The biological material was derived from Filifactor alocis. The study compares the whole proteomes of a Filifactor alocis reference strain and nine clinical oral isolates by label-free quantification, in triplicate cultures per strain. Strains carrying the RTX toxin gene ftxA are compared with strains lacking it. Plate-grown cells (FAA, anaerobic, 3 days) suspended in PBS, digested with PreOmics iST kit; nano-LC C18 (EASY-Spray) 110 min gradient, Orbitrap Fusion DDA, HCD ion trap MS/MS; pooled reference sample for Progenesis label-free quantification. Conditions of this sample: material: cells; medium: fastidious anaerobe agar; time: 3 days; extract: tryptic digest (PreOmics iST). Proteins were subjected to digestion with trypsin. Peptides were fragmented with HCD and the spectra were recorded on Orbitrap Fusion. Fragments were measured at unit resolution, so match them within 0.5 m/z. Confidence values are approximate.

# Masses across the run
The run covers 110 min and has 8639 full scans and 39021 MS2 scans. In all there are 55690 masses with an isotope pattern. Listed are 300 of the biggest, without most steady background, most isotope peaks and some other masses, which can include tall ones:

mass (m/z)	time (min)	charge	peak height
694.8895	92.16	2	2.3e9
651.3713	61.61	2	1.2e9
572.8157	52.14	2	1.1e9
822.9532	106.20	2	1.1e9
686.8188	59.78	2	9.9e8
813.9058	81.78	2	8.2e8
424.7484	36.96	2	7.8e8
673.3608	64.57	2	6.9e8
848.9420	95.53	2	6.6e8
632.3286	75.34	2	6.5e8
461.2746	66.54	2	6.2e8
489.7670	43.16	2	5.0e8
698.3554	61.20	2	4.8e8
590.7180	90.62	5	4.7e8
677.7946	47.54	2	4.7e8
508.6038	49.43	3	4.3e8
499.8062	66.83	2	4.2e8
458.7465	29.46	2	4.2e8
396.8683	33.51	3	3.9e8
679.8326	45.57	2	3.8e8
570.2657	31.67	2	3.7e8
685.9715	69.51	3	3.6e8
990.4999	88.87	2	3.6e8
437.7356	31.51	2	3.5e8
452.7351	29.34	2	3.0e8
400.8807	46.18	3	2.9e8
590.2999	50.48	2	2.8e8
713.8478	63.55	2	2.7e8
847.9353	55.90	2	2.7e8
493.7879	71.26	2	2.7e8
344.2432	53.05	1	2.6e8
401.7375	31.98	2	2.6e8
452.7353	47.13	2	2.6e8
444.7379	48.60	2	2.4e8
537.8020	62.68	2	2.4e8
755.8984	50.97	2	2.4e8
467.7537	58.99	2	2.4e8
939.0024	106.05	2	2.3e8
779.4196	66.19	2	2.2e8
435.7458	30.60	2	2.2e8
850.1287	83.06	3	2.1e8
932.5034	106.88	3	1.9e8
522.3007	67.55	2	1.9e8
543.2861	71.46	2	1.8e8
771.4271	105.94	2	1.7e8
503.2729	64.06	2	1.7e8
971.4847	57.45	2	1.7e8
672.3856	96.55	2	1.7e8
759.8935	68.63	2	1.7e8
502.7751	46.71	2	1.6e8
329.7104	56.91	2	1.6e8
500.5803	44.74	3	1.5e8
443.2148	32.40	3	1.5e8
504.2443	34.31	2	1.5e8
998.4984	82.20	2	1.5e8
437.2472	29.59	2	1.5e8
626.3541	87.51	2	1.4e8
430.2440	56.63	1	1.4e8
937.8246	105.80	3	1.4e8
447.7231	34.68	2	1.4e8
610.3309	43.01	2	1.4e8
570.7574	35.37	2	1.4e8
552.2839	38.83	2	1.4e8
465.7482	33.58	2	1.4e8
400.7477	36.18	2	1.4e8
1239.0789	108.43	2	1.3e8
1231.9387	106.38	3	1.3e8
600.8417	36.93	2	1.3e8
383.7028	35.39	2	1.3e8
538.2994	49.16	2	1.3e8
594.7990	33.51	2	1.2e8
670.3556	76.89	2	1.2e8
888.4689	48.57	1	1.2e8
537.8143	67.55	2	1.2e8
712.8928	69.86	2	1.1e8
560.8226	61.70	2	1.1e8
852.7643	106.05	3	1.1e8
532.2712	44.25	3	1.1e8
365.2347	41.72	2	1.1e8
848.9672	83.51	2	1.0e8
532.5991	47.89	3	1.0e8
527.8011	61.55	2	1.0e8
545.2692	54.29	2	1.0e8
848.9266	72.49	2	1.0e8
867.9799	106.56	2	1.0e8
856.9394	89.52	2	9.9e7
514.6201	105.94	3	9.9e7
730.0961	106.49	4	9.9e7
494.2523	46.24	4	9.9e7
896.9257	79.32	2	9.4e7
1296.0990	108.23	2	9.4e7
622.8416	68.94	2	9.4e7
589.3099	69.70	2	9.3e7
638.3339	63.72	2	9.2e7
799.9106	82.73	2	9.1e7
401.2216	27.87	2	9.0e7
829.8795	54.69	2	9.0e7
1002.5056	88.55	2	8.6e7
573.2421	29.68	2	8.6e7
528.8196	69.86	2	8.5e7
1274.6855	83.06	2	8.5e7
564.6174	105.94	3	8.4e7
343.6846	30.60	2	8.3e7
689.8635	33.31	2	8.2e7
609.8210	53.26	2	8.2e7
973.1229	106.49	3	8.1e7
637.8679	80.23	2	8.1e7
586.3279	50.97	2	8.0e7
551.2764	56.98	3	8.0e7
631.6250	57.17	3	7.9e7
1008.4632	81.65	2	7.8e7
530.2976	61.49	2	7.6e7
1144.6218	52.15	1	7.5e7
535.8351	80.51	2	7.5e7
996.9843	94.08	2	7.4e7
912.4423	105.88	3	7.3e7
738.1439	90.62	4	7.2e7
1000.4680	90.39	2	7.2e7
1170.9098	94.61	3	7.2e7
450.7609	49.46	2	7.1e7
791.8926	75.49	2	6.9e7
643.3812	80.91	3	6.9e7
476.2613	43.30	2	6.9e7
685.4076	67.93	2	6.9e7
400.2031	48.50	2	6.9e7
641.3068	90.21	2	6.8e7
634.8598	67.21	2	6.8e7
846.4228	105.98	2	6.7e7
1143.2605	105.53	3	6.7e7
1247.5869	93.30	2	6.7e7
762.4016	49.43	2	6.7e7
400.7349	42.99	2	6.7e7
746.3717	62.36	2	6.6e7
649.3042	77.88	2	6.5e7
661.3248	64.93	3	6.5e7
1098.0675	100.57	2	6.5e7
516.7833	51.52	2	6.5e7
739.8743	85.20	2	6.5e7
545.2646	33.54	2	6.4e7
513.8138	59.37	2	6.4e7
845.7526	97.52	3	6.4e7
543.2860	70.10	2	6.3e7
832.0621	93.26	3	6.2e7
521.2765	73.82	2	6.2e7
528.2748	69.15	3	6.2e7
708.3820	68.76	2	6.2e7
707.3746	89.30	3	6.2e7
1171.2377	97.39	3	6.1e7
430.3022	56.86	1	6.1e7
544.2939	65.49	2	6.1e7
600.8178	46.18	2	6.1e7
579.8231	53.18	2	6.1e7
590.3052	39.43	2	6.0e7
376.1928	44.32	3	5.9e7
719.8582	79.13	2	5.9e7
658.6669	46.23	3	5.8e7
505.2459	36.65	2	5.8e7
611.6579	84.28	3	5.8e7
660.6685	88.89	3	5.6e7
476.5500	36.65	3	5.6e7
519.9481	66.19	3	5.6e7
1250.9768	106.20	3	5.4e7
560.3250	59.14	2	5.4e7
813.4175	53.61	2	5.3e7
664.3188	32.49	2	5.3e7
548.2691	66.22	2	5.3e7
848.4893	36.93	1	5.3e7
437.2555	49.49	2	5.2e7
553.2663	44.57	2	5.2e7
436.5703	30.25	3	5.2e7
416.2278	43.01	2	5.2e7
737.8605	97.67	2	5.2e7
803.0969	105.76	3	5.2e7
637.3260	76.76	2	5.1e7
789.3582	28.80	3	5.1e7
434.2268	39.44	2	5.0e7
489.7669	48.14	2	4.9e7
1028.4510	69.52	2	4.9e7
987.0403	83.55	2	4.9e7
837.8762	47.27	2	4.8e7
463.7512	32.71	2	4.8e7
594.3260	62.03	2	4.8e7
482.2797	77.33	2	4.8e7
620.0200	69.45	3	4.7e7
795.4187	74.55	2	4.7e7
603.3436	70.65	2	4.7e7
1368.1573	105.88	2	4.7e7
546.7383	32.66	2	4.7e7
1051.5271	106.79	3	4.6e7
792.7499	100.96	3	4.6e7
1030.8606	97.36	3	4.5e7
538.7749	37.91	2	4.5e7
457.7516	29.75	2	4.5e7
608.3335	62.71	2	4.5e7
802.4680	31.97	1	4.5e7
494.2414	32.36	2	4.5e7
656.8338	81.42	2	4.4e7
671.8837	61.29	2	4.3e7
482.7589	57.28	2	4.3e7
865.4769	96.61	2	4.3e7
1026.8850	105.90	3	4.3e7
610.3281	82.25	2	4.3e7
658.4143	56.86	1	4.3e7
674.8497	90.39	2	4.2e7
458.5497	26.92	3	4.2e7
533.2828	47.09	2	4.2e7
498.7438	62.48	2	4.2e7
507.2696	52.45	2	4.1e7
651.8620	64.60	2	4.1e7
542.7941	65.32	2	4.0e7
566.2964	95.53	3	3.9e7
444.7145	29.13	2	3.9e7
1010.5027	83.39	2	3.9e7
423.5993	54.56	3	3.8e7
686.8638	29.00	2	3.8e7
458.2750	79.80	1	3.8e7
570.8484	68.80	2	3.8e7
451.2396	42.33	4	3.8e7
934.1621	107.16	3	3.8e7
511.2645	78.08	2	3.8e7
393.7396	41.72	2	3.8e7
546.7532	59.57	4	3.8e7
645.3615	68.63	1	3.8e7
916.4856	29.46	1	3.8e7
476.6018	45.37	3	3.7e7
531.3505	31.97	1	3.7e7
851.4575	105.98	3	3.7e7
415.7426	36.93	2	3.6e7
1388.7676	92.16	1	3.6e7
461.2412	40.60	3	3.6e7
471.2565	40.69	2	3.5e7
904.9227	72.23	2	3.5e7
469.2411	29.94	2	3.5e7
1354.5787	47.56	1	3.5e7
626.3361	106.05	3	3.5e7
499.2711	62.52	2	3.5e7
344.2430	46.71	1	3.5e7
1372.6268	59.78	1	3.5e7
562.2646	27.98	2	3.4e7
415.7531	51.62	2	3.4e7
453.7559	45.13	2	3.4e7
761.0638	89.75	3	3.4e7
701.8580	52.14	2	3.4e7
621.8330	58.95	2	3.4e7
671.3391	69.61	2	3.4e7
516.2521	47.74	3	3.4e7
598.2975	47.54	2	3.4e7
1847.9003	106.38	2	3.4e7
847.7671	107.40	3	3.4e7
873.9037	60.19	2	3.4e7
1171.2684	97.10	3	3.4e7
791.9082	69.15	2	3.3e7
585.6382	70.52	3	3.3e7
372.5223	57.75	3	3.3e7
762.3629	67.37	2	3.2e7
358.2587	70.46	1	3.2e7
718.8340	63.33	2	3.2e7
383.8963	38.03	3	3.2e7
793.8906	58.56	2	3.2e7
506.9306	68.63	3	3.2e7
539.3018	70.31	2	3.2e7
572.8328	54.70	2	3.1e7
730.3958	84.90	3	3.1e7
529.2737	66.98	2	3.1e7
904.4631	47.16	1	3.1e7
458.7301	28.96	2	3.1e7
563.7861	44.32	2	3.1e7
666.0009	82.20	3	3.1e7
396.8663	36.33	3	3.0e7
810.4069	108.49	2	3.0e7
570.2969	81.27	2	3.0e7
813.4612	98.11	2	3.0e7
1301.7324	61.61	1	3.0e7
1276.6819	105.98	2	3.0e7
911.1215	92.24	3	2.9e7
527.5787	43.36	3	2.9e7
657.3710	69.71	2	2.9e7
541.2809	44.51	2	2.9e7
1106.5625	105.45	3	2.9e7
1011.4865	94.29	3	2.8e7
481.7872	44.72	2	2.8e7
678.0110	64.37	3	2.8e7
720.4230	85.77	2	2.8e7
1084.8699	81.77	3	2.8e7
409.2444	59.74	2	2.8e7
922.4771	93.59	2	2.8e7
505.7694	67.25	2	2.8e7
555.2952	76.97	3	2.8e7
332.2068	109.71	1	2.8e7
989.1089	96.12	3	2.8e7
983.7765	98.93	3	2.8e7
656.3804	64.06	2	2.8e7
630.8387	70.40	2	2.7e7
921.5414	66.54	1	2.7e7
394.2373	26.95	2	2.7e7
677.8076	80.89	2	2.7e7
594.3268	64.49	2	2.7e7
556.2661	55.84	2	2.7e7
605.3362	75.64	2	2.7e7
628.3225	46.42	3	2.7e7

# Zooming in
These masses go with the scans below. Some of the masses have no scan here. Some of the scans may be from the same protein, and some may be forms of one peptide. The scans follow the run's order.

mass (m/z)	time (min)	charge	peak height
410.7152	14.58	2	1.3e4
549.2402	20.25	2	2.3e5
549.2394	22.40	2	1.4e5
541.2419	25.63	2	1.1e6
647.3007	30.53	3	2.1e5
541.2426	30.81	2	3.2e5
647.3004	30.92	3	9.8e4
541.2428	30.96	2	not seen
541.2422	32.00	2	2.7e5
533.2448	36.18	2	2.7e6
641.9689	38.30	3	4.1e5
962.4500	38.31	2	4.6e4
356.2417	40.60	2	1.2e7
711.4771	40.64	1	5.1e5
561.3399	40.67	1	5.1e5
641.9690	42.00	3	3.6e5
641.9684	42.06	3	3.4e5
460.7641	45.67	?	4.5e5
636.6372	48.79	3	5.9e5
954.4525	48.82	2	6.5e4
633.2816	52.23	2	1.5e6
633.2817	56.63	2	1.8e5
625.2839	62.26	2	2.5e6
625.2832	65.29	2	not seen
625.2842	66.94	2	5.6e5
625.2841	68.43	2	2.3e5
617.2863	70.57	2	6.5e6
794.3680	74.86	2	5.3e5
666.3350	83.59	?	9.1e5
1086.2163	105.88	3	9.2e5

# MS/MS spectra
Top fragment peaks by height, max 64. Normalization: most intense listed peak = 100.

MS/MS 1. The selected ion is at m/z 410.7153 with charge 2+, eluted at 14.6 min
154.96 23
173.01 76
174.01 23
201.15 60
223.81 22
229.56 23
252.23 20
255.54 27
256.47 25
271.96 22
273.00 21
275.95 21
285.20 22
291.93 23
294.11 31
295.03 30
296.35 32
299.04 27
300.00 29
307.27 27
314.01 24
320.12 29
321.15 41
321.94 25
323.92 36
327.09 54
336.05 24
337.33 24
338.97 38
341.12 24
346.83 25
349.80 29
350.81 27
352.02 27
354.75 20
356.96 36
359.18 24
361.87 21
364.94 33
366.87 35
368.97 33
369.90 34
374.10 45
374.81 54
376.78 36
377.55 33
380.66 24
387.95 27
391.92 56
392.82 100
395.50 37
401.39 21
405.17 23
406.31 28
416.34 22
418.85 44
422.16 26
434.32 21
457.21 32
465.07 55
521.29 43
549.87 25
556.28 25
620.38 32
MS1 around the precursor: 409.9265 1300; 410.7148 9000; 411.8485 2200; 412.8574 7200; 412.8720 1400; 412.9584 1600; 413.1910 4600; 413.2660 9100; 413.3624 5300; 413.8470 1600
Possible sequences: {"AEVVQM(ox)K": "98%"}
Ion assignments:
a2: 173.01
b2: 201.15
y2: 294.11
b3: 300.00
y3: 422.16
y4: 521.29
y5: 620.38

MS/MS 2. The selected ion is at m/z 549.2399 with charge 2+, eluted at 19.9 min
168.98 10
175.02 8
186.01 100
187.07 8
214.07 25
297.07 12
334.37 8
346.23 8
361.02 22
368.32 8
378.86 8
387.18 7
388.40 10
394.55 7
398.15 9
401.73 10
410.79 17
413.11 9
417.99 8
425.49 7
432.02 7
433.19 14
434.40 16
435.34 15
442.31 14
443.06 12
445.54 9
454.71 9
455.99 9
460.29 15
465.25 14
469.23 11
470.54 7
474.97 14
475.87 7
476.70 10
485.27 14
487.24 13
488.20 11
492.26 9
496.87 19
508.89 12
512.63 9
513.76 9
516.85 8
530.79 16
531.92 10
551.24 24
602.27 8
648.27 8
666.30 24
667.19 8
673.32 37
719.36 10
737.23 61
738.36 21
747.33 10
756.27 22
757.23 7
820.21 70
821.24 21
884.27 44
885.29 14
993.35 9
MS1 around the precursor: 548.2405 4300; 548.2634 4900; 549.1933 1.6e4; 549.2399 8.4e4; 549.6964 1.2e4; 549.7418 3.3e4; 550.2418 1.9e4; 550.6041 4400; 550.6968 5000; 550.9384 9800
Possible sequences: {"NVM(ox)ADTQM(ox)R": "99%"}
Ion assignments:
y1: 175.02
a2: 186.01
b2: 214.07
b3: 361.02
y8^2+: 492.26
y4: 551.24
b6 or y5-18: 648.27
y5: 666.30
y5 iso1: 667.19
y6: 737.23
y6 iso1: 738.36
y7: 884.27
y7 iso1: 885.29

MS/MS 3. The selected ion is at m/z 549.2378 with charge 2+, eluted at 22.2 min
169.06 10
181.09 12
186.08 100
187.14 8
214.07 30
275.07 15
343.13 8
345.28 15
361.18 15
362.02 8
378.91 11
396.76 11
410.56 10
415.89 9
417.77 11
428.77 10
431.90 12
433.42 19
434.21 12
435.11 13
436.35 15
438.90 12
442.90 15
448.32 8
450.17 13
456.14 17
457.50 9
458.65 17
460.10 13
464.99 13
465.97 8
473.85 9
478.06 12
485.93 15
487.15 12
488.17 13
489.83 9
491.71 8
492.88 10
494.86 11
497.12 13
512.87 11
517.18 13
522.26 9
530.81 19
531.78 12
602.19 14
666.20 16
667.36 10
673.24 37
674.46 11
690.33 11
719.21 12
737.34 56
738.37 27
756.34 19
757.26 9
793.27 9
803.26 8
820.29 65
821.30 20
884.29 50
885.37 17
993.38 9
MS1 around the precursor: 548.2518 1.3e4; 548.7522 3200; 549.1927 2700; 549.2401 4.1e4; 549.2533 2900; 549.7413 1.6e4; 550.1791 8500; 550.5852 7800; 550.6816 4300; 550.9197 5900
Same precursor as scan 2, but 2 min later. The peaks in common include that scan's b2, b3, y5, y6 and y7.
Possible sequences: {"NVM(ox)ADTQM(ox)R": "80%", "none of these": "20%"}
Ion assignments:
a2: 186.08
b2: 214.07
b3-18: 343.13
b3: 361.18
y3: 450.17
y5: 666.20
y6: 737.34
y6 iso1: 738.37
y7: 884.29
y7 iso1: 885.37

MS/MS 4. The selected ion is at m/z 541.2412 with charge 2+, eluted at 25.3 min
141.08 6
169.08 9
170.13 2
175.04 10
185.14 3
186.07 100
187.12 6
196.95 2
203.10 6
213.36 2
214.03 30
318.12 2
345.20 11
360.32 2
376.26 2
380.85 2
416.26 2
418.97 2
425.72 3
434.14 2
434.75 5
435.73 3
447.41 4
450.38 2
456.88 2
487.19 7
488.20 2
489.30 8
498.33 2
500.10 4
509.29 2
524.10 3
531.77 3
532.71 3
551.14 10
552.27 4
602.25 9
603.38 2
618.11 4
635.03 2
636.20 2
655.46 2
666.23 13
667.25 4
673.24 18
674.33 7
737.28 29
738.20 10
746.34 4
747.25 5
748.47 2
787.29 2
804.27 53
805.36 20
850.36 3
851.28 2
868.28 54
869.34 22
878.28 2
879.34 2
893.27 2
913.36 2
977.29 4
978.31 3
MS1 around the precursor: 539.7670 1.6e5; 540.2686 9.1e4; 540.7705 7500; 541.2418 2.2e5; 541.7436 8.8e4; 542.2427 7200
Against scan 2, the neutral mass is about 16.00 Da lighter. Shared peaks include that scan's b2, y1, y4, y5 and y6. Shifted by that mass: that scan's b3 to 345.20, y7 to 868.28.
Possible sequences: {"NVMADTQM(ox)R": "99%"}
Ion assignments:
y1: 175.04
a2: 186.07
b2-17: 196.95
b2: 214.03
b3: 345.20
y7^2+: 434.75
y4: 551.14
y4 iso1: 552.27
y5: 666.23
y5 iso1: 667.25
y6: 737.28
y6 iso1: 738.20
y7-18: 850.36
y7: 868.28
y7 iso1: 869.34
a8: 879.34

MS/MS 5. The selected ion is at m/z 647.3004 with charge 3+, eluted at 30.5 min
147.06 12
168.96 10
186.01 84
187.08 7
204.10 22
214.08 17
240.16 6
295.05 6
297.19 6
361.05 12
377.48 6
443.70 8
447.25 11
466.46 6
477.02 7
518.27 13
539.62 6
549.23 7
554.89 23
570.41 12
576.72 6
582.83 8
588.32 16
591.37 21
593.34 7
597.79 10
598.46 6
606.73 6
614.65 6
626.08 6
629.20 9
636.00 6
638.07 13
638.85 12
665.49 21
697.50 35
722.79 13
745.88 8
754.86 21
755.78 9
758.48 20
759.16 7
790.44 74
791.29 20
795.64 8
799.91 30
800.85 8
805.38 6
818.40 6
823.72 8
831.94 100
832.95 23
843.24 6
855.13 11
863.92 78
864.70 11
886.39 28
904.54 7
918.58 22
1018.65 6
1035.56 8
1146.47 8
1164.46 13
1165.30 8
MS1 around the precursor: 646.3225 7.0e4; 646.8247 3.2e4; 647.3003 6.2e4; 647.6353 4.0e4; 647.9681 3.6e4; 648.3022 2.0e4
Possible sequences: {"NVM(ox)ADTQM(ox)RETIAGGEGK": "99%"}
Ion assignments:
y1: 147.06
a2 or y2-18: 186.01
y2: 204.10
b2: 214.08
b3: 361.05
y5: 447.25
y6: 518.27
y11^2+: 582.83
y13^2+: 697.50
y14-18^2+: 745.88
y14^2+: 754.86
b7-17: 759.16
y15^2+: 790.44
y16^2+: 863.92
y17-18^2+: 904.54
y11-18: 1146.47
y11: 1164.46
y11 iso1: 1165.30

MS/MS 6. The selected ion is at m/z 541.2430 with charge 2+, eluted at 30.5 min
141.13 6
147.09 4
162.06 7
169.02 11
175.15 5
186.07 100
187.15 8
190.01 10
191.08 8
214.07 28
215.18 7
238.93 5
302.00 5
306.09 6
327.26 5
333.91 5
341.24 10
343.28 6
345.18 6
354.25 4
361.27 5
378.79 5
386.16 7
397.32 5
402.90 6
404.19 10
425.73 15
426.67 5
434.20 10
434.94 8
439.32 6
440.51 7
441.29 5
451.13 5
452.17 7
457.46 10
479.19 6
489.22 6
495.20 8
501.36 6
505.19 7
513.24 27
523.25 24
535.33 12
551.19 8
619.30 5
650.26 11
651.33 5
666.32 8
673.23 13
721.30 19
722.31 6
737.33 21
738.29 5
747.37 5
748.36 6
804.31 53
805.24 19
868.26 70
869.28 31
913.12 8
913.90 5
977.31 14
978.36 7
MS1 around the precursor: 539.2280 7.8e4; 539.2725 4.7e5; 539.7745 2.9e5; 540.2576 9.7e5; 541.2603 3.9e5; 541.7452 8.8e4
Same precursor as scan 4, but 5 min later. A modification may sit on another residue here, which would move the fragments between the two sites. Recurring here: that scan's b2, y1 and y7.
Possible sequences: {"NVM(ox)ADTQMR": "90%", "NVMADTQM(ox)R": "10%"}
The site of the modification is ambiguous.
Ion assignments for the leading candidate:
y1: 175.15
a2: 186.07
b2: 214.07
y2: 306.09
a4: 404.19
y7-18^2+: 425.73
y3: 434.20
y4: 535.33
y5: 650.26
y5 iso1: 651.33
y6: 721.30
y6 iso1: 722.31
y7: 868.26
y7 iso1: 869.28

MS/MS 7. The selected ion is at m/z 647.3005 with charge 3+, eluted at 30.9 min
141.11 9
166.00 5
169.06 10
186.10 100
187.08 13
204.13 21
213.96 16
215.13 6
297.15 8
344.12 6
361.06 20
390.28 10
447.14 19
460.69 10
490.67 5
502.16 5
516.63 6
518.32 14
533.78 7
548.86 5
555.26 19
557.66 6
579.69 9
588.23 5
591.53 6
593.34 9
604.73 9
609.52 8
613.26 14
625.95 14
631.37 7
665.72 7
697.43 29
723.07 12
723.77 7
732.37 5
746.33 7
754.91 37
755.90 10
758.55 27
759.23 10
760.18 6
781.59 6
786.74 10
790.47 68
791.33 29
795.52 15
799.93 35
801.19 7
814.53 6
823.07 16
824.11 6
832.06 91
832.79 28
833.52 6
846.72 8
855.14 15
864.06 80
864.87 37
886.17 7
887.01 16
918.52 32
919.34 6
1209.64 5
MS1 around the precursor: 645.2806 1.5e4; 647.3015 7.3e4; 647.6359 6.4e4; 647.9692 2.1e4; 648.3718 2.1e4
Same precursor as scan 5 and at about the same time. Recurring here: scan 5's b3, y2, y5, y6, y13^2+, y14^2+, y15^2+ and y16^2+.
Possible sequences: {"NVM(ox)ADTQM(ox)RETIAGGEGK": "99%"}
Ion assignments:
a2 or y2-18: 186.10
y2: 204.13
b2: 213.96
b3-17: 344.12
b3: 361.06
y4: 390.28
y5: 447.14
y6: 518.32
b10^2+: 604.73
y17^3+: 609.52
y7-18: 613.26
y7: 631.37
y13^2+: 697.43
y8: 732.37
y14^2+: 754.91
b7-17: 759.23
b7-17 iso1: 760.18
y15^2+: 790.47
b15-18^2+: 795.52
y16^2+: 864.06

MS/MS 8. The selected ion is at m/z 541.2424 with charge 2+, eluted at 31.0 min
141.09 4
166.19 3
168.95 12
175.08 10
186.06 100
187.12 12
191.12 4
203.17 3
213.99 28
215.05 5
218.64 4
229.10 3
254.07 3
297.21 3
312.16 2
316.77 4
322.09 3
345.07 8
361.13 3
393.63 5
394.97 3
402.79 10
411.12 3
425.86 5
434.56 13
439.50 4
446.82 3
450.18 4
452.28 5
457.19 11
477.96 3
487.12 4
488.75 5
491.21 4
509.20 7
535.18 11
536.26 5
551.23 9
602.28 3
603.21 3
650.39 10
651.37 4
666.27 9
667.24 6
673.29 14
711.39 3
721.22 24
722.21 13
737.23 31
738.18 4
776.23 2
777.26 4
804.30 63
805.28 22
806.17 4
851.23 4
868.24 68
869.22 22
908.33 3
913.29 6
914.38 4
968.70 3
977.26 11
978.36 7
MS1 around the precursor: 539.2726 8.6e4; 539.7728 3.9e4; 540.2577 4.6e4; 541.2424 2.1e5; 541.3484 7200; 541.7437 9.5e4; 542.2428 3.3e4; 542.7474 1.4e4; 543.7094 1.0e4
The same precursor as scan 6 and at about the same time. A modification may sit on another residue here, which would move the fragments between the two sites. Recurring here: that scan's b2, y1 and y7.
Possible sequences: {"NVMADTQM(ox)R": "99%"}
Ion assignments:
y1: 175.08
a2: 186.06
b2: 213.99
y2: 322.09
b3: 345.07
y7^2+: 434.56
y3: 450.18
y4: 551.23
y5: 666.27
y6: 737.23
y6 iso1: 738.18
y7-17: 851.23
y7: 868.24
y7 iso1: 869.22

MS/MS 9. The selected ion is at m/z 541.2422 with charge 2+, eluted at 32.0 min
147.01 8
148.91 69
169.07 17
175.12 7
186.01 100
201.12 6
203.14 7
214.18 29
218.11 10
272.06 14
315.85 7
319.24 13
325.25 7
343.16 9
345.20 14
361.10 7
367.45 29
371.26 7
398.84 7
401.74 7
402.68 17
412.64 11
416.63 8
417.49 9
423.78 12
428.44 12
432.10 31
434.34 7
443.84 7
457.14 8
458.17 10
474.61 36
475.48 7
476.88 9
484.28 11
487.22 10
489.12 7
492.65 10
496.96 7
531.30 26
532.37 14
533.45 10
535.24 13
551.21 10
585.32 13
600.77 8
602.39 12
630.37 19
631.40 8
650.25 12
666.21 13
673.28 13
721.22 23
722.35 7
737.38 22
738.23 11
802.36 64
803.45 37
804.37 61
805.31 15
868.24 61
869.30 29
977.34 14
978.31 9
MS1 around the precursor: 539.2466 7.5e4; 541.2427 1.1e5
Same precursor as scan 8. A modification may sit on another residue here, which would move the fragments between the two sites. Shared peaks include that scan's b2, y1 and y7.
Possible sequences: {"NVM(ox)ADTQMR": "90%", "NVMADTQM(ox)R": "10%"}
The site of the modification is ambiguous.
Ion assignments for the leading candidate:
y1: 175.12
a2: 186.01
b2: 214.18
b3-18: 343.16
b3: 361.10
b4: 432.10
y3: 434.34
y8^2+: 484.28
y4: 535.24
y5: 650.25
y6: 721.22
y6 iso1: 722.35
y7: 868.24
y7 iso1: 869.30

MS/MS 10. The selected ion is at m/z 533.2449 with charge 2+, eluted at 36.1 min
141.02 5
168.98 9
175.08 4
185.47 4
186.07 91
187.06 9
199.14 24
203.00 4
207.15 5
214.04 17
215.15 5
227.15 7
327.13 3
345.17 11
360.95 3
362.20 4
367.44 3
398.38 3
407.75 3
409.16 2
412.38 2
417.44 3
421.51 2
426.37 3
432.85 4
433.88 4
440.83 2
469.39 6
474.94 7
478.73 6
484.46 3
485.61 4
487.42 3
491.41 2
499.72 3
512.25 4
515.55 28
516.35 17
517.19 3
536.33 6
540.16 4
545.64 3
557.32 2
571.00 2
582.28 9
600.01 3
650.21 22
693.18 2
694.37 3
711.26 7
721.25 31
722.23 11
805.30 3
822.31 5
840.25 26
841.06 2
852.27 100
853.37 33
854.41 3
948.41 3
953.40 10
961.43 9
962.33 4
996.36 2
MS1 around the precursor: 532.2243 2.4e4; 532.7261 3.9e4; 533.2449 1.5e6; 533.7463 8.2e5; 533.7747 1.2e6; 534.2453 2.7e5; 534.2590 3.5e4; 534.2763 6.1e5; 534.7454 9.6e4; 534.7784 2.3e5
Compared with scan 4, the neutral mass is about 15.99 Da lighter. Shared peaks include scan 4's b2, b3 and y1. Moved by the same mass: scan 4's y5 to 650.21, y6 to 721.25, y7 to 852.27.
Possible sequences: {"NVMADTQMR": "95%"}
Ion assignments:
y1: 175.08
a2: 186.07
b2: 214.04
b3-18: 327.13
b3: 345.17
y5: 650.21
y6: 721.25
y6 iso1: 722.23
y7: 852.27
y7 iso1: 853.37

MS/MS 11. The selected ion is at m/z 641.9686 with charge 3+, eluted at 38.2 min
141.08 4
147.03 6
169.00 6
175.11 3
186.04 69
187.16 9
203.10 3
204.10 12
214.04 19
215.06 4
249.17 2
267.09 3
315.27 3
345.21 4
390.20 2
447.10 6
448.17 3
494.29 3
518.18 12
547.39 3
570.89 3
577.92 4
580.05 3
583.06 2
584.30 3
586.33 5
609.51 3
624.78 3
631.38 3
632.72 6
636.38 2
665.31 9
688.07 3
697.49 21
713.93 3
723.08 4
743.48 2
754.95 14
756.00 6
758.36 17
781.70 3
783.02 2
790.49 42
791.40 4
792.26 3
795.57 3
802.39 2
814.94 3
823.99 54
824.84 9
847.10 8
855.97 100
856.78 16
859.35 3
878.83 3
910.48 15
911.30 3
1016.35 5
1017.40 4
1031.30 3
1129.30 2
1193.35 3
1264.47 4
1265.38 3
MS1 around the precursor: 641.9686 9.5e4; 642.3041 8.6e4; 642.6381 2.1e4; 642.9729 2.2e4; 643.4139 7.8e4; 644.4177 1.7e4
Relative to scan 5, this peptide measures about 16.00 Da lighter. The peaks in common include that scan's b2, y1, y2, y5, y6, y13^2+, y14^2+ and y15^2+. Shifted by that mass, divided by the ion's charge: that scan's b3 to 345.21, y16^2+ to 855.97.
Possible sequences: {"NVMADTQM(ox)RETIAGGEGK": "99%"}
Ion assignments:
y1: 147.03
a2 or y2-18: 186.04
y2: 204.10
b2: 214.04
b3: 345.21
y4: 390.20
y5: 447.10
y6: 518.18
y7: 631.38
y13^2+: 697.49
y14^2+: 754.95
y15^2+: 790.49
y16^2+: 855.97

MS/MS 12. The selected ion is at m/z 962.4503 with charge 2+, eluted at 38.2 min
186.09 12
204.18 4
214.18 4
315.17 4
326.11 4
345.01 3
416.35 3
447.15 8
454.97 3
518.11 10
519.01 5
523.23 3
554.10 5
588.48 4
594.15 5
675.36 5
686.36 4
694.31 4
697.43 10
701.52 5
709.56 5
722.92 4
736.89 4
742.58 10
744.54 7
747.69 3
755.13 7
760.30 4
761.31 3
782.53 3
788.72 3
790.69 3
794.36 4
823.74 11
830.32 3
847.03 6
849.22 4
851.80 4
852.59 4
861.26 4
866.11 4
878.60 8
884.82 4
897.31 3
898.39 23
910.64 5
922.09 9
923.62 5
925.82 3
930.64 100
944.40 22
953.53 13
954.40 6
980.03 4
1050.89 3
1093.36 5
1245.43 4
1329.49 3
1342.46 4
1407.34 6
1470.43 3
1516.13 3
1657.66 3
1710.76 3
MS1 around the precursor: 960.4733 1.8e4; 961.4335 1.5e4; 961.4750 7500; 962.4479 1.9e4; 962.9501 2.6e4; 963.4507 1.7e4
Same neutral mass as scan 11, at another charge and at about the same time. The peaks in common include scan 11's b2, b3, y2, y5, y6 and y13^2+.
Possible sequences: {"NVMADTQM(ox)RETIAGGEGK": "99%"}
Ion assignments:
a2 or y2-18: 186.09
y2: 204.18
b2: 214.18
y3-18: 315.17
b3: 345.01
b4: 416.35
y5: 447.15
y6: 518.11
y13^2+: 697.43
b7-18: 742.58
b7: 760.30
p-18^2+: 953.53
y16: 1710.76

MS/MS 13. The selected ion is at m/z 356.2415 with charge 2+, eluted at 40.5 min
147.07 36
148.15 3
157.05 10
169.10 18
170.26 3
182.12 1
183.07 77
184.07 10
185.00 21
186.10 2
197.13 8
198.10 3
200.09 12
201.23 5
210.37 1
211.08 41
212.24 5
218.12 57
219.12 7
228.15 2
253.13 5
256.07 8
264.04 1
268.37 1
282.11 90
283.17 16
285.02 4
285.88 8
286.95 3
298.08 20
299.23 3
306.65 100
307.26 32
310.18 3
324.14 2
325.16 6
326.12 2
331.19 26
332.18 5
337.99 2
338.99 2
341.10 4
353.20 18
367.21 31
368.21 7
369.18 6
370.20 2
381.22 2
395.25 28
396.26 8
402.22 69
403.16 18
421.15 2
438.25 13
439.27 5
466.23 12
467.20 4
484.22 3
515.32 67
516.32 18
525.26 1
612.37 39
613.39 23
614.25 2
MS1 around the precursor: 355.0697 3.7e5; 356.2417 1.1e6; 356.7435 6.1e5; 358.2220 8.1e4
Possible sequences: {"VPLAIAK": "90%"}
Ion assignments:
y1: 147.07
a2: 169.10
b2: 197.13
y2-18: 200.09
y2: 218.12
a3: 282.11
y6^2+: 306.65
b3: 310.18
y3: 331.19
a4: 353.20
b4: 381.22
y4: 402.22
y4 iso1: 403.16
y5: 515.32
y5 iso1: 516.32
y6: 612.37

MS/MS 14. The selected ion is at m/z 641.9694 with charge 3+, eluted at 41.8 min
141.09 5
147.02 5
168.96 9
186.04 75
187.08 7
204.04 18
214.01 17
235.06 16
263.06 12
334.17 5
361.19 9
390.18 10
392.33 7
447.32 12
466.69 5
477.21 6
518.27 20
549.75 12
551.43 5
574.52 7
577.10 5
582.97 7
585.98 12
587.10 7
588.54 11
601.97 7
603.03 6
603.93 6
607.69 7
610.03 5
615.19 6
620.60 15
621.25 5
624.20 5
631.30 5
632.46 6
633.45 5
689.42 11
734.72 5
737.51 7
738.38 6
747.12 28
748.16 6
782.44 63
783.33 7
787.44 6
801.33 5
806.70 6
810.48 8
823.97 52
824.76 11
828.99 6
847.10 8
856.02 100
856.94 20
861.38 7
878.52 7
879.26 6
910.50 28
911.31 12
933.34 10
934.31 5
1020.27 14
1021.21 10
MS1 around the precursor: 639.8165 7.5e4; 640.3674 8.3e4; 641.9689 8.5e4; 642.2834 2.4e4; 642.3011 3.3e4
Same neutral mass as scan 12, in a different charge state, but 4 min later. A modification may sit on another residue here, which would move the fragments between the two sites. Recurring here: scan 12's b2, y2, y5 and y6.
Possible sequences: {"NVM(ox)ADTQMRETIAGGEGK": "99%"}
Ion assignments:
y1: 147.02
a2 or y2-18: 186.04
y2: 204.04
b2: 214.01
b3: 361.19
y4: 390.18
y5: 447.32
y6: 518.27
y13^2+: 689.42
y14^2+: 747.12
y15^2+: 782.44
y16-18^2+: 847.10
y16^2+: 856.02
y9: 861.38

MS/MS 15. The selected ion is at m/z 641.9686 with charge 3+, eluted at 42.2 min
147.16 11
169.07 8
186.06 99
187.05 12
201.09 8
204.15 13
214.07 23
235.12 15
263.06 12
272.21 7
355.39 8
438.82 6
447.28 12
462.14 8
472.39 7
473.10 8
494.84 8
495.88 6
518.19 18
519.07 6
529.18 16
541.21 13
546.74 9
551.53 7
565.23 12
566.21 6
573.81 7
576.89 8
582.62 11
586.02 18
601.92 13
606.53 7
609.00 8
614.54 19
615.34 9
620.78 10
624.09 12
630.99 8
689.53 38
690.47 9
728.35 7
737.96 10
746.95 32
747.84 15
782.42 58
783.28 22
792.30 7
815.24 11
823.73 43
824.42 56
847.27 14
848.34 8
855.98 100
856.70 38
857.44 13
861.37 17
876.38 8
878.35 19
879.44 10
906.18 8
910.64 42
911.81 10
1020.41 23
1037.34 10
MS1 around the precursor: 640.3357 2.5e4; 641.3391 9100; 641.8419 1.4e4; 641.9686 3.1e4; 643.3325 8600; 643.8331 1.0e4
Same precursor as scan 11, but 4 min later. A modification may sit on another residue here, which would move the fragments between the two sites. Recurring here: that scan's b2, y1, y2, y5, y6 and y16^2+.
Possible sequences: {"NVM(ox)ADTQMRETIAGGEGK": "99%"}
Ion assignments:
y1: 147.16
a2 or y2-18: 186.06
y2: 204.15
b2: 214.07
y5: 447.28
y6: 518.19
y6 iso1: 519.07
b5-18: 529.18
y13^2+: 689.53
y14-18^2+: 737.96
y14^2+: 746.95
y15^2+: 782.42
y16^2+: 855.98
y9: 861.37

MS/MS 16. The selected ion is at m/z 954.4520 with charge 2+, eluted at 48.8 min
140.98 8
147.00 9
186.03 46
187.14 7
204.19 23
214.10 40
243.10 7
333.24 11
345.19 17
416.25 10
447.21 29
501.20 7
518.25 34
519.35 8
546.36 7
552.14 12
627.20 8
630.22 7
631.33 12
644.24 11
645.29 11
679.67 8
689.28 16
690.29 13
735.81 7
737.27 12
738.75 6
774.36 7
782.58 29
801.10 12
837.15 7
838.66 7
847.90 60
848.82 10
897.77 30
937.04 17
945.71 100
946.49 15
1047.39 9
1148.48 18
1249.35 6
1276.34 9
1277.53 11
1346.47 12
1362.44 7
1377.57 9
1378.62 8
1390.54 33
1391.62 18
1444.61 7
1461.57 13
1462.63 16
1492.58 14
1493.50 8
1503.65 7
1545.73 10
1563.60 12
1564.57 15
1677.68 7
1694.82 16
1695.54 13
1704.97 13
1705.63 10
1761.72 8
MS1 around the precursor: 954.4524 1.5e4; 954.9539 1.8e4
Against scan 11, this peptide measures about 15.99 Da lighter. Shared peaks include scan 11's b2, b3, y1, y2, y5, y6 and y7. Shifted by that mass, divided by the ion's charge: scan 11's y13^2+ to 689.28, y15^2+ to 782.58, y16^2+ to 847.90.
Possible sequences: {"NVMADTQMRETIAGGEGK": "99%"}
Ion assignments:
y1: 147.00
a2: 186.03
y2: 204.19
b2: 214.10
y3: 333.24
b3: 345.19
b4: 416.25
y5: 447.21
y6-17: 501.20
y6: 518.25
y6 iso1: 519.35
y7: 631.33
y13^2+: 689.28
y15^2+: 782.58
y16^2+: 847.90
y17^2+: 897.77
p-18^2+: 945.71
b9: 1047.39
y11: 1148.48
b11: 1277.53
y13: 1377.57
y13 iso1: 1378.62
b12: 1390.54
b12 iso1: 1391.62
b13-17: 1444.61
b13: 1461.57
y14: 1492.58
y14 iso1: 1493.50
y15-18: 1545.73
y15: 1563.60
y16-17: 1677.68
y16: 1694.82
b16: 1704.97
b17: 1761.72

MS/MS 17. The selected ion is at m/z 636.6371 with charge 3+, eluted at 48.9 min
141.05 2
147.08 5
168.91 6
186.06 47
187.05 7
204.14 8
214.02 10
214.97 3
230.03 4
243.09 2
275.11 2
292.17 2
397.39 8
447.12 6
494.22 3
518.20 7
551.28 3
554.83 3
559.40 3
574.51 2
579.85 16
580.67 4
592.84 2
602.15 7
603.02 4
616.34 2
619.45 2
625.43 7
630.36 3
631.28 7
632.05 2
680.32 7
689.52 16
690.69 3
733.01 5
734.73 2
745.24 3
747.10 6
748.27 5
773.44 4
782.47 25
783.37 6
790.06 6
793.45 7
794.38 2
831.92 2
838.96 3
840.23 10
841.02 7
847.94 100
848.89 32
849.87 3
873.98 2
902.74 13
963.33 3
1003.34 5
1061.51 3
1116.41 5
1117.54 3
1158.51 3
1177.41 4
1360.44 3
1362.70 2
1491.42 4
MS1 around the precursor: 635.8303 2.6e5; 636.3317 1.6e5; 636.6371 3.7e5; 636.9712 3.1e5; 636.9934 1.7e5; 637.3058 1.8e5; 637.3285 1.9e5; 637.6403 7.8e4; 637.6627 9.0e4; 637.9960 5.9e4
Same neutral mass as scan 16, at another charge and at about the same time. Shared peaks include that scan's y1, y2, y5, y6, y7, y13^2+, y15^2+ and y16^2+.
Possible sequences: {"NVMADTQMRETIAGGEGK": "99%"}
Ion assignments:
y1: 147.08
a2 or y2-18: 186.06
y2: 204.14
b2: 214.02
y5: 447.12
y6: 518.20
b10-18^2+: 579.85
y7: 631.28
y13-18^2+: 680.32
y13^2+: 689.52
y15^2+: 782.47
y16^2+: 847.94
b10-18: 1158.51

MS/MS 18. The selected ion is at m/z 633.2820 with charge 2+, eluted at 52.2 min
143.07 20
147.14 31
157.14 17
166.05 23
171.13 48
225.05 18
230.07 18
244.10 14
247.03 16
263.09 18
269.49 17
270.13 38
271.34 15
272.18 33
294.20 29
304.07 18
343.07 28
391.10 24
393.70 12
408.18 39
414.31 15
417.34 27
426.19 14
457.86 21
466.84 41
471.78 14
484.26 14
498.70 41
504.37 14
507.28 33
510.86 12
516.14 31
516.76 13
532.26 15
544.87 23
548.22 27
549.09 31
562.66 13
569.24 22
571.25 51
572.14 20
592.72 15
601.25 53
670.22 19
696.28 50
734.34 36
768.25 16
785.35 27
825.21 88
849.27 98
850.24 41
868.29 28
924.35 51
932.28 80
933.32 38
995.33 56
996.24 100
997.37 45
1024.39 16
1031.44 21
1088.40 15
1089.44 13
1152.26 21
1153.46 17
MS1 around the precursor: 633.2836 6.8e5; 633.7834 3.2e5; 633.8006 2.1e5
Possible sequences: {"LGVM(ox)DYYNM(ox)K": "99%"}
Ion assignments:
a2: 143.07
y1: 147.14
b2: 171.13
b3: 270.13
y2: 294.20
y3-17: 391.10
y3: 408.18
b4: 417.34
y7^2+: 498.70
b5: 532.26
y8^2+: 548.22
y4: 571.25
y4 iso1: 572.14
y5: 734.34
y6: 849.27
y6 iso1: 850.24
y7: 996.24
y7 iso1: 997.37

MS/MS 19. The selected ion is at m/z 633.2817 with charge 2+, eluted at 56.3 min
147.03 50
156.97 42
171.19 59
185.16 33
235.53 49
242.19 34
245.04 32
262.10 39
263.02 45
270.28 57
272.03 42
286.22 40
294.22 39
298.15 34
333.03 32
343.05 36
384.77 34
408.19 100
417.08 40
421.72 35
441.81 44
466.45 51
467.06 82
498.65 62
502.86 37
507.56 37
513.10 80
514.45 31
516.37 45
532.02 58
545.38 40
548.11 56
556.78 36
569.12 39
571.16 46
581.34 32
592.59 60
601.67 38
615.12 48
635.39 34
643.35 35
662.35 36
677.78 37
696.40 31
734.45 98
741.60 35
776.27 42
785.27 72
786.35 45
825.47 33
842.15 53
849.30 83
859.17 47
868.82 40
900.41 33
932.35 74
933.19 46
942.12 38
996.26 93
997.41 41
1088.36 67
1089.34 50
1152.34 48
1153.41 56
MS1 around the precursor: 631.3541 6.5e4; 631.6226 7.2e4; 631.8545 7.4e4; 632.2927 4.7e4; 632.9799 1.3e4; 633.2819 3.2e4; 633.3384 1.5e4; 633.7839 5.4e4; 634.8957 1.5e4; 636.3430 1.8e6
Same precursor as scan 18, but 4 min later. Recurring here: scan 18's y1, y2, y3, y4, y5, y6, y7 and y7^2+.
Possible sequences: {"LGVM(ox)DYYNM(ox)K": "99%"}
Ion assignments:
y1: 147.03
b2: 171.19
a3: 242.19
b3: 270.28
y2: 294.22
y3: 408.19
b4: 417.08
y7^2+: 498.65
y4: 571.16
y5: 734.45
y6: 849.30
y7: 996.26
y7 iso1: 997.41
y9: 1152.34

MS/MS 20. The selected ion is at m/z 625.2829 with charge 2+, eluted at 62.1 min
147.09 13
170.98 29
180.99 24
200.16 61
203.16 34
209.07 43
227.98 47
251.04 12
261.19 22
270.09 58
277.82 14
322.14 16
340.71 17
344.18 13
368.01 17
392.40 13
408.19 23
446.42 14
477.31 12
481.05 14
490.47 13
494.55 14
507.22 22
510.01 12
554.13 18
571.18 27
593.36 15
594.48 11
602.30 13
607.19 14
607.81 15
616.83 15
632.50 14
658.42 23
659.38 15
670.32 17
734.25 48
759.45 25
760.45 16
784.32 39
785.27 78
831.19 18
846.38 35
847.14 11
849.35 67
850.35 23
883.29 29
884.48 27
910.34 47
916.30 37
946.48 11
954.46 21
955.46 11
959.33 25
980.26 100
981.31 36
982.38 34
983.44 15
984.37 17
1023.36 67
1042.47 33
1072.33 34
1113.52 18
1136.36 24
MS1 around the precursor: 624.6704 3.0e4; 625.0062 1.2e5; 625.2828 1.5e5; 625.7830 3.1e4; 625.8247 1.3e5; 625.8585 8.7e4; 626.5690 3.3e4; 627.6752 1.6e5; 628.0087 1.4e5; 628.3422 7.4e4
Against scan 19, this peptide measures about 16.00 Da lighter. Shared peaks include scan 19's b2, b3, y1, y3, y4, y5 and y6. Moved by the same mass: scan 19's y7 to 980.26, y9 to 1136.36.
Possible sequences: {"LGVMDYYNM(ox)K": "99%"}
Ion assignments:
y1: 147.09
b2: 170.98
b3: 270.09
y3: 408.19
y4-17: 554.13
y4: 571.18
y5: 734.25
y6: 849.35
y6 iso1: 850.35
y7: 980.26
y7 iso1: 981.31
y9: 1136.36

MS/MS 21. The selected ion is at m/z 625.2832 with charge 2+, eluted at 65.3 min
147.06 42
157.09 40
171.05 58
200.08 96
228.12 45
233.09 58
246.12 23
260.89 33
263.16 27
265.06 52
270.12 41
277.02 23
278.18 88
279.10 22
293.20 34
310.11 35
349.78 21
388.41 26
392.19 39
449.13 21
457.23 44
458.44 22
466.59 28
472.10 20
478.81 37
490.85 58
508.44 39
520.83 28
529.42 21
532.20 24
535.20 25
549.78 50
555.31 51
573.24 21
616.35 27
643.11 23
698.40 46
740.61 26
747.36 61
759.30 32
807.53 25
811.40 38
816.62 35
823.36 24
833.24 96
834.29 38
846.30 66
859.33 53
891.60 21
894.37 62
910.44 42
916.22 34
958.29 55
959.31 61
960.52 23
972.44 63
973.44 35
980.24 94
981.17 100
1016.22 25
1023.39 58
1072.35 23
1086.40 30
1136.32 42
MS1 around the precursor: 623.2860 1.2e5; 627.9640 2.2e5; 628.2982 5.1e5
Same precursor as scan 20, but 3 min later. A modification may sit on another residue here, which would move the fragments between the two sites. Shared peaks include that scan's b2, b3, y1, y7 and y9.
Possible sequences: {"LGVM(ox)DYYNMK": "99%"}
Ion assignments:
y1: 147.06
b2: 171.05
b3: 270.12
y2: 278.18
y3: 392.19
y7^2+: 490.85
b5: 532.20
y4: 555.31
p-18^2+: 616.35
y6: 833.24
y6 iso1: 834.29
b8: 972.44
b8 iso1: 973.44
y7: 980.24
y9: 1136.32

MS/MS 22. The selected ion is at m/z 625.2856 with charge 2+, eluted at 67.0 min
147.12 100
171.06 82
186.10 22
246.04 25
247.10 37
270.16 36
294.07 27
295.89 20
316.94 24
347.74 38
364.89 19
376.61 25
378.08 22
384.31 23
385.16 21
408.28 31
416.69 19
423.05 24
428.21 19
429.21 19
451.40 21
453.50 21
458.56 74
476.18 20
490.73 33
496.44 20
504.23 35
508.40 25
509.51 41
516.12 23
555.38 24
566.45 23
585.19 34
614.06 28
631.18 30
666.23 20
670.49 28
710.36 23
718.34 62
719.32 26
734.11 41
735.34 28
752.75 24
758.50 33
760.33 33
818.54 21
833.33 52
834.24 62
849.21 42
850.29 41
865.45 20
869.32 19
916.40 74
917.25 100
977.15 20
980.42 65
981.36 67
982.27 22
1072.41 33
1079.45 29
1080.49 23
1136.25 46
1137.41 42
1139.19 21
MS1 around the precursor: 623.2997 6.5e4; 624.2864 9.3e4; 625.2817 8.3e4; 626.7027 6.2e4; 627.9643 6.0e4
Same precursor as scan 21, but 2 min later. A modification may sit on another residue here, which would move the fragments between the two sites. The peaks in common include scan 21's b2, b3, y1, y7, y7^2+ and y9.
Possible sequences: {"LGVMDYYNM(ox)K": "98%"}
Ion assignments:
y1: 147.12
b2: 171.06
b3: 270.16
y2: 294.07
y3: 408.28
y7^2+: 490.73
b5: 516.12
y5: 734.11
y6: 849.21
y7: 980.42
y8: 1079.45
y8 iso1: 1080.49
y9: 1136.25
y9 iso1: 1137.41

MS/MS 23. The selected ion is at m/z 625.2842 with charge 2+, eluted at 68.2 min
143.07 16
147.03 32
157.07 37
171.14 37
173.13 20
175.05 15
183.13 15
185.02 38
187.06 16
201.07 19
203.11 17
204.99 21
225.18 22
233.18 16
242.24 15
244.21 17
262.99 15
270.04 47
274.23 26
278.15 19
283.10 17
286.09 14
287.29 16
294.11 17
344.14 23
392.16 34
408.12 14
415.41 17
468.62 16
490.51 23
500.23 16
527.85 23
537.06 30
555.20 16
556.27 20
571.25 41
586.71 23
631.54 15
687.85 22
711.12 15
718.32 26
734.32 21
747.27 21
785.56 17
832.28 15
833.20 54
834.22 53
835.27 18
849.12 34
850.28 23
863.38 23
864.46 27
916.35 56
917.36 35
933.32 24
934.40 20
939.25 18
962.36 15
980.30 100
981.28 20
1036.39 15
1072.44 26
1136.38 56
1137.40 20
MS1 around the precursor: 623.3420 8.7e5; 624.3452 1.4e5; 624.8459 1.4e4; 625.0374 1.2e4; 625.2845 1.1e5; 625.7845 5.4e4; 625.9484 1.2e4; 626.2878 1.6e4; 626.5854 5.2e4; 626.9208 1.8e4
The same precursor as scan 21, but 3 min later. A modification may sit on another residue here, which would move the fragments between the two sites. Shared peaks include that scan's b2, b3, y1, y7 and y9.
Possible sequences: {"LGVMDYYNM(ox)K": "85%", "LGVM(ox)DYYNMK": "10%"}
The site of the modification is ambiguous.
Ion assignments for the leading candidate:
a2: 143.07
y1: 147.03
b2: 171.14
a3: 242.24
b3: 270.04
y2: 294.11
y3: 408.12
y4: 571.25
y5: 734.32
y6-17: 832.28
y6: 849.12
y6 iso1: 850.28
b8-17: 939.25
y7-18: 962.36
y7: 980.30
y7 iso1: 981.28
y9: 1136.38
y9 iso1: 1137.40

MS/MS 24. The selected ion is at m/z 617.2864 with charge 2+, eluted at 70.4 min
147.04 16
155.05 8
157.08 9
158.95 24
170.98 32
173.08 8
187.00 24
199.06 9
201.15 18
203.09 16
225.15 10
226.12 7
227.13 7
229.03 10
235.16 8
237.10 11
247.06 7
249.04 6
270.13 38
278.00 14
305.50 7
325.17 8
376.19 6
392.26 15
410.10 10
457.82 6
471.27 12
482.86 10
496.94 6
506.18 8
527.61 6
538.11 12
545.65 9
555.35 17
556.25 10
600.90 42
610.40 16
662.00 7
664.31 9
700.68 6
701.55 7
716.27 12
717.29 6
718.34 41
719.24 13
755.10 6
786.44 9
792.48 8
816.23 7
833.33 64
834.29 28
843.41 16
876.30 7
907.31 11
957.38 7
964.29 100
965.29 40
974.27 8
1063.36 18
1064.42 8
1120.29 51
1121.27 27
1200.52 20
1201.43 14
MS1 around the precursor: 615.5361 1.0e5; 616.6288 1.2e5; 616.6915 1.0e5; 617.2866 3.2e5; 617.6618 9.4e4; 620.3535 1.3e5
Relative to scan 20, this peptide measures about 15.99 Da lighter. The peaks in common include scan 20's b2, b3 and y1. Shifted by that mass: that scan's y3 to 392.26, y4 to 555.35, y5 to 718.34, y6 to 833.33, y7 to 964.29.
Possible sequences: {"LGVMDYYNMK": "99%"}
Ion assignments:
y1: 147.04
b2: 170.98
b3: 270.13
y2: 278.00
y3: 392.26
y7^2+: 482.86
y4-17: 538.11
y4: 555.35
y5: 718.34
y5 iso1: 719.24
y6-17: 816.23
y6: 833.33
y6 iso1: 834.29
y7: 964.29
y7 iso1: 965.29
y8: 1063.36
y8 iso1: 1064.42
y9: 1120.29
y9 iso1: 1121.27

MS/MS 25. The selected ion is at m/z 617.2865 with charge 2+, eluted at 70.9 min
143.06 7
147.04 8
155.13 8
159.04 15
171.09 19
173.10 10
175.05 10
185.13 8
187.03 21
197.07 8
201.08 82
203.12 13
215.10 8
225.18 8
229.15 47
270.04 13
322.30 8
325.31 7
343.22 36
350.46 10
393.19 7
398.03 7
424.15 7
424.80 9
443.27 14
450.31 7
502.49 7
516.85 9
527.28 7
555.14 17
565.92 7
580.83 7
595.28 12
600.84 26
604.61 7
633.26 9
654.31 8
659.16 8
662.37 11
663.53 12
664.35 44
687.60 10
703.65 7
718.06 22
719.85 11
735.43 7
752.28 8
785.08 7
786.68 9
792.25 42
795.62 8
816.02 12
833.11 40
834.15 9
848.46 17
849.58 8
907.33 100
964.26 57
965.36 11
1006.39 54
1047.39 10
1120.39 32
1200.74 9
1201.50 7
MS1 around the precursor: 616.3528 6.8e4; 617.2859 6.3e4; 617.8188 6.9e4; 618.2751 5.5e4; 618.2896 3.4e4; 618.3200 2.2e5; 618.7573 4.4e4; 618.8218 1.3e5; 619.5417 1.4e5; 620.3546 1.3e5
Same precursor as scan 24 and at about the same time. Recurring here: that scan's b2, b3, y1, y4, y5, y6, y7 and y9.
Possible sequences: {"LGVMDYYNMK": "99%"}
Ion assignments:
a2: 143.06
y1: 147.04
b2: 171.09
b3: 270.04
y4: 555.14
y5: 718.06
y6: 833.11
y6 iso1: 834.15
y7: 964.26
y7 iso1: 965.36
y9: 1120.39

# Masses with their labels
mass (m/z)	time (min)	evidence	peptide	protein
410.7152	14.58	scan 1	AEVVQM(ox)K	floA
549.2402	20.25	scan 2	NVM(ox)ADTQM(ox)R	floA
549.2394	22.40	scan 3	NVM(ox)ADTQM(ox)R (uncertain)	floA, if the peptide is right
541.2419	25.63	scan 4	NVMADTQM(ox)R	floA
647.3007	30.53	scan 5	NVM(ox)ADTQM(ox)RETIAGGEGK	floA
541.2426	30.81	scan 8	NVMADTQM(ox)R	floA
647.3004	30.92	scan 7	NVM(ox)ADTQM(ox)RETIAGGEGK	floA
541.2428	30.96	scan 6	NVM(ox)ADTQMR (site uncertain)	floA
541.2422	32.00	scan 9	NVM(ox)ADTQMR (site uncertain)	floA
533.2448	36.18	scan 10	NVMADTQMR	floA
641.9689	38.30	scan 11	NVMADTQM(ox)RETIAGGEGK	floA
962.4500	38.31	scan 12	NVMADTQM(ox)RETIAGGEGK	floA
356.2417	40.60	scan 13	VPLAIAK	floA
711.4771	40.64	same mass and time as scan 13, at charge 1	VPLAIAK	floA
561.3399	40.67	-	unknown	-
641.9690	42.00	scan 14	NVM(ox)ADTQMRETIAGGEGK	floA
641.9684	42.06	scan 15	NVM(ox)ADTQMRETIAGGEGK	floA
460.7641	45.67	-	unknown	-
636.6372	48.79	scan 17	NVMADTQMRETIAGGEGK	floA
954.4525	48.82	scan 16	NVMADTQMRETIAGGEGK	floA
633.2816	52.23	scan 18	LGVM(ox)DYYNM(ox)K	floA
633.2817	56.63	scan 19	LGVM(ox)DYYNM(ox)K	floA
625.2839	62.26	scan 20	LGVMDYYNM(ox)K	floA
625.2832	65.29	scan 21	LGVM(ox)DYYNMK	floA
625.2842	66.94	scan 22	LGVMDYYNM(ox)K	floA
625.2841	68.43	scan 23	LGVMDYYNM(ox)K (site uncertain)	floA
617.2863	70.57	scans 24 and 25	LGVMDYYNMK	floA
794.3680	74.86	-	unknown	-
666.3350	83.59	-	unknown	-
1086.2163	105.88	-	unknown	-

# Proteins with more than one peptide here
- Scans 1, 2, 4, 5, 6, 7, 8, 9, 10, 11, 12, 13, 14, 15, 16, 17, 18, 19, 20, 21, 22, 23, 24 and 25: 5 peptides of Flotillin-like protein FloA (floA, D6GTG3). These scans cover residues 264-270, 280-286 and 293-320 of its 323 residues. Scan 3 may belong here too.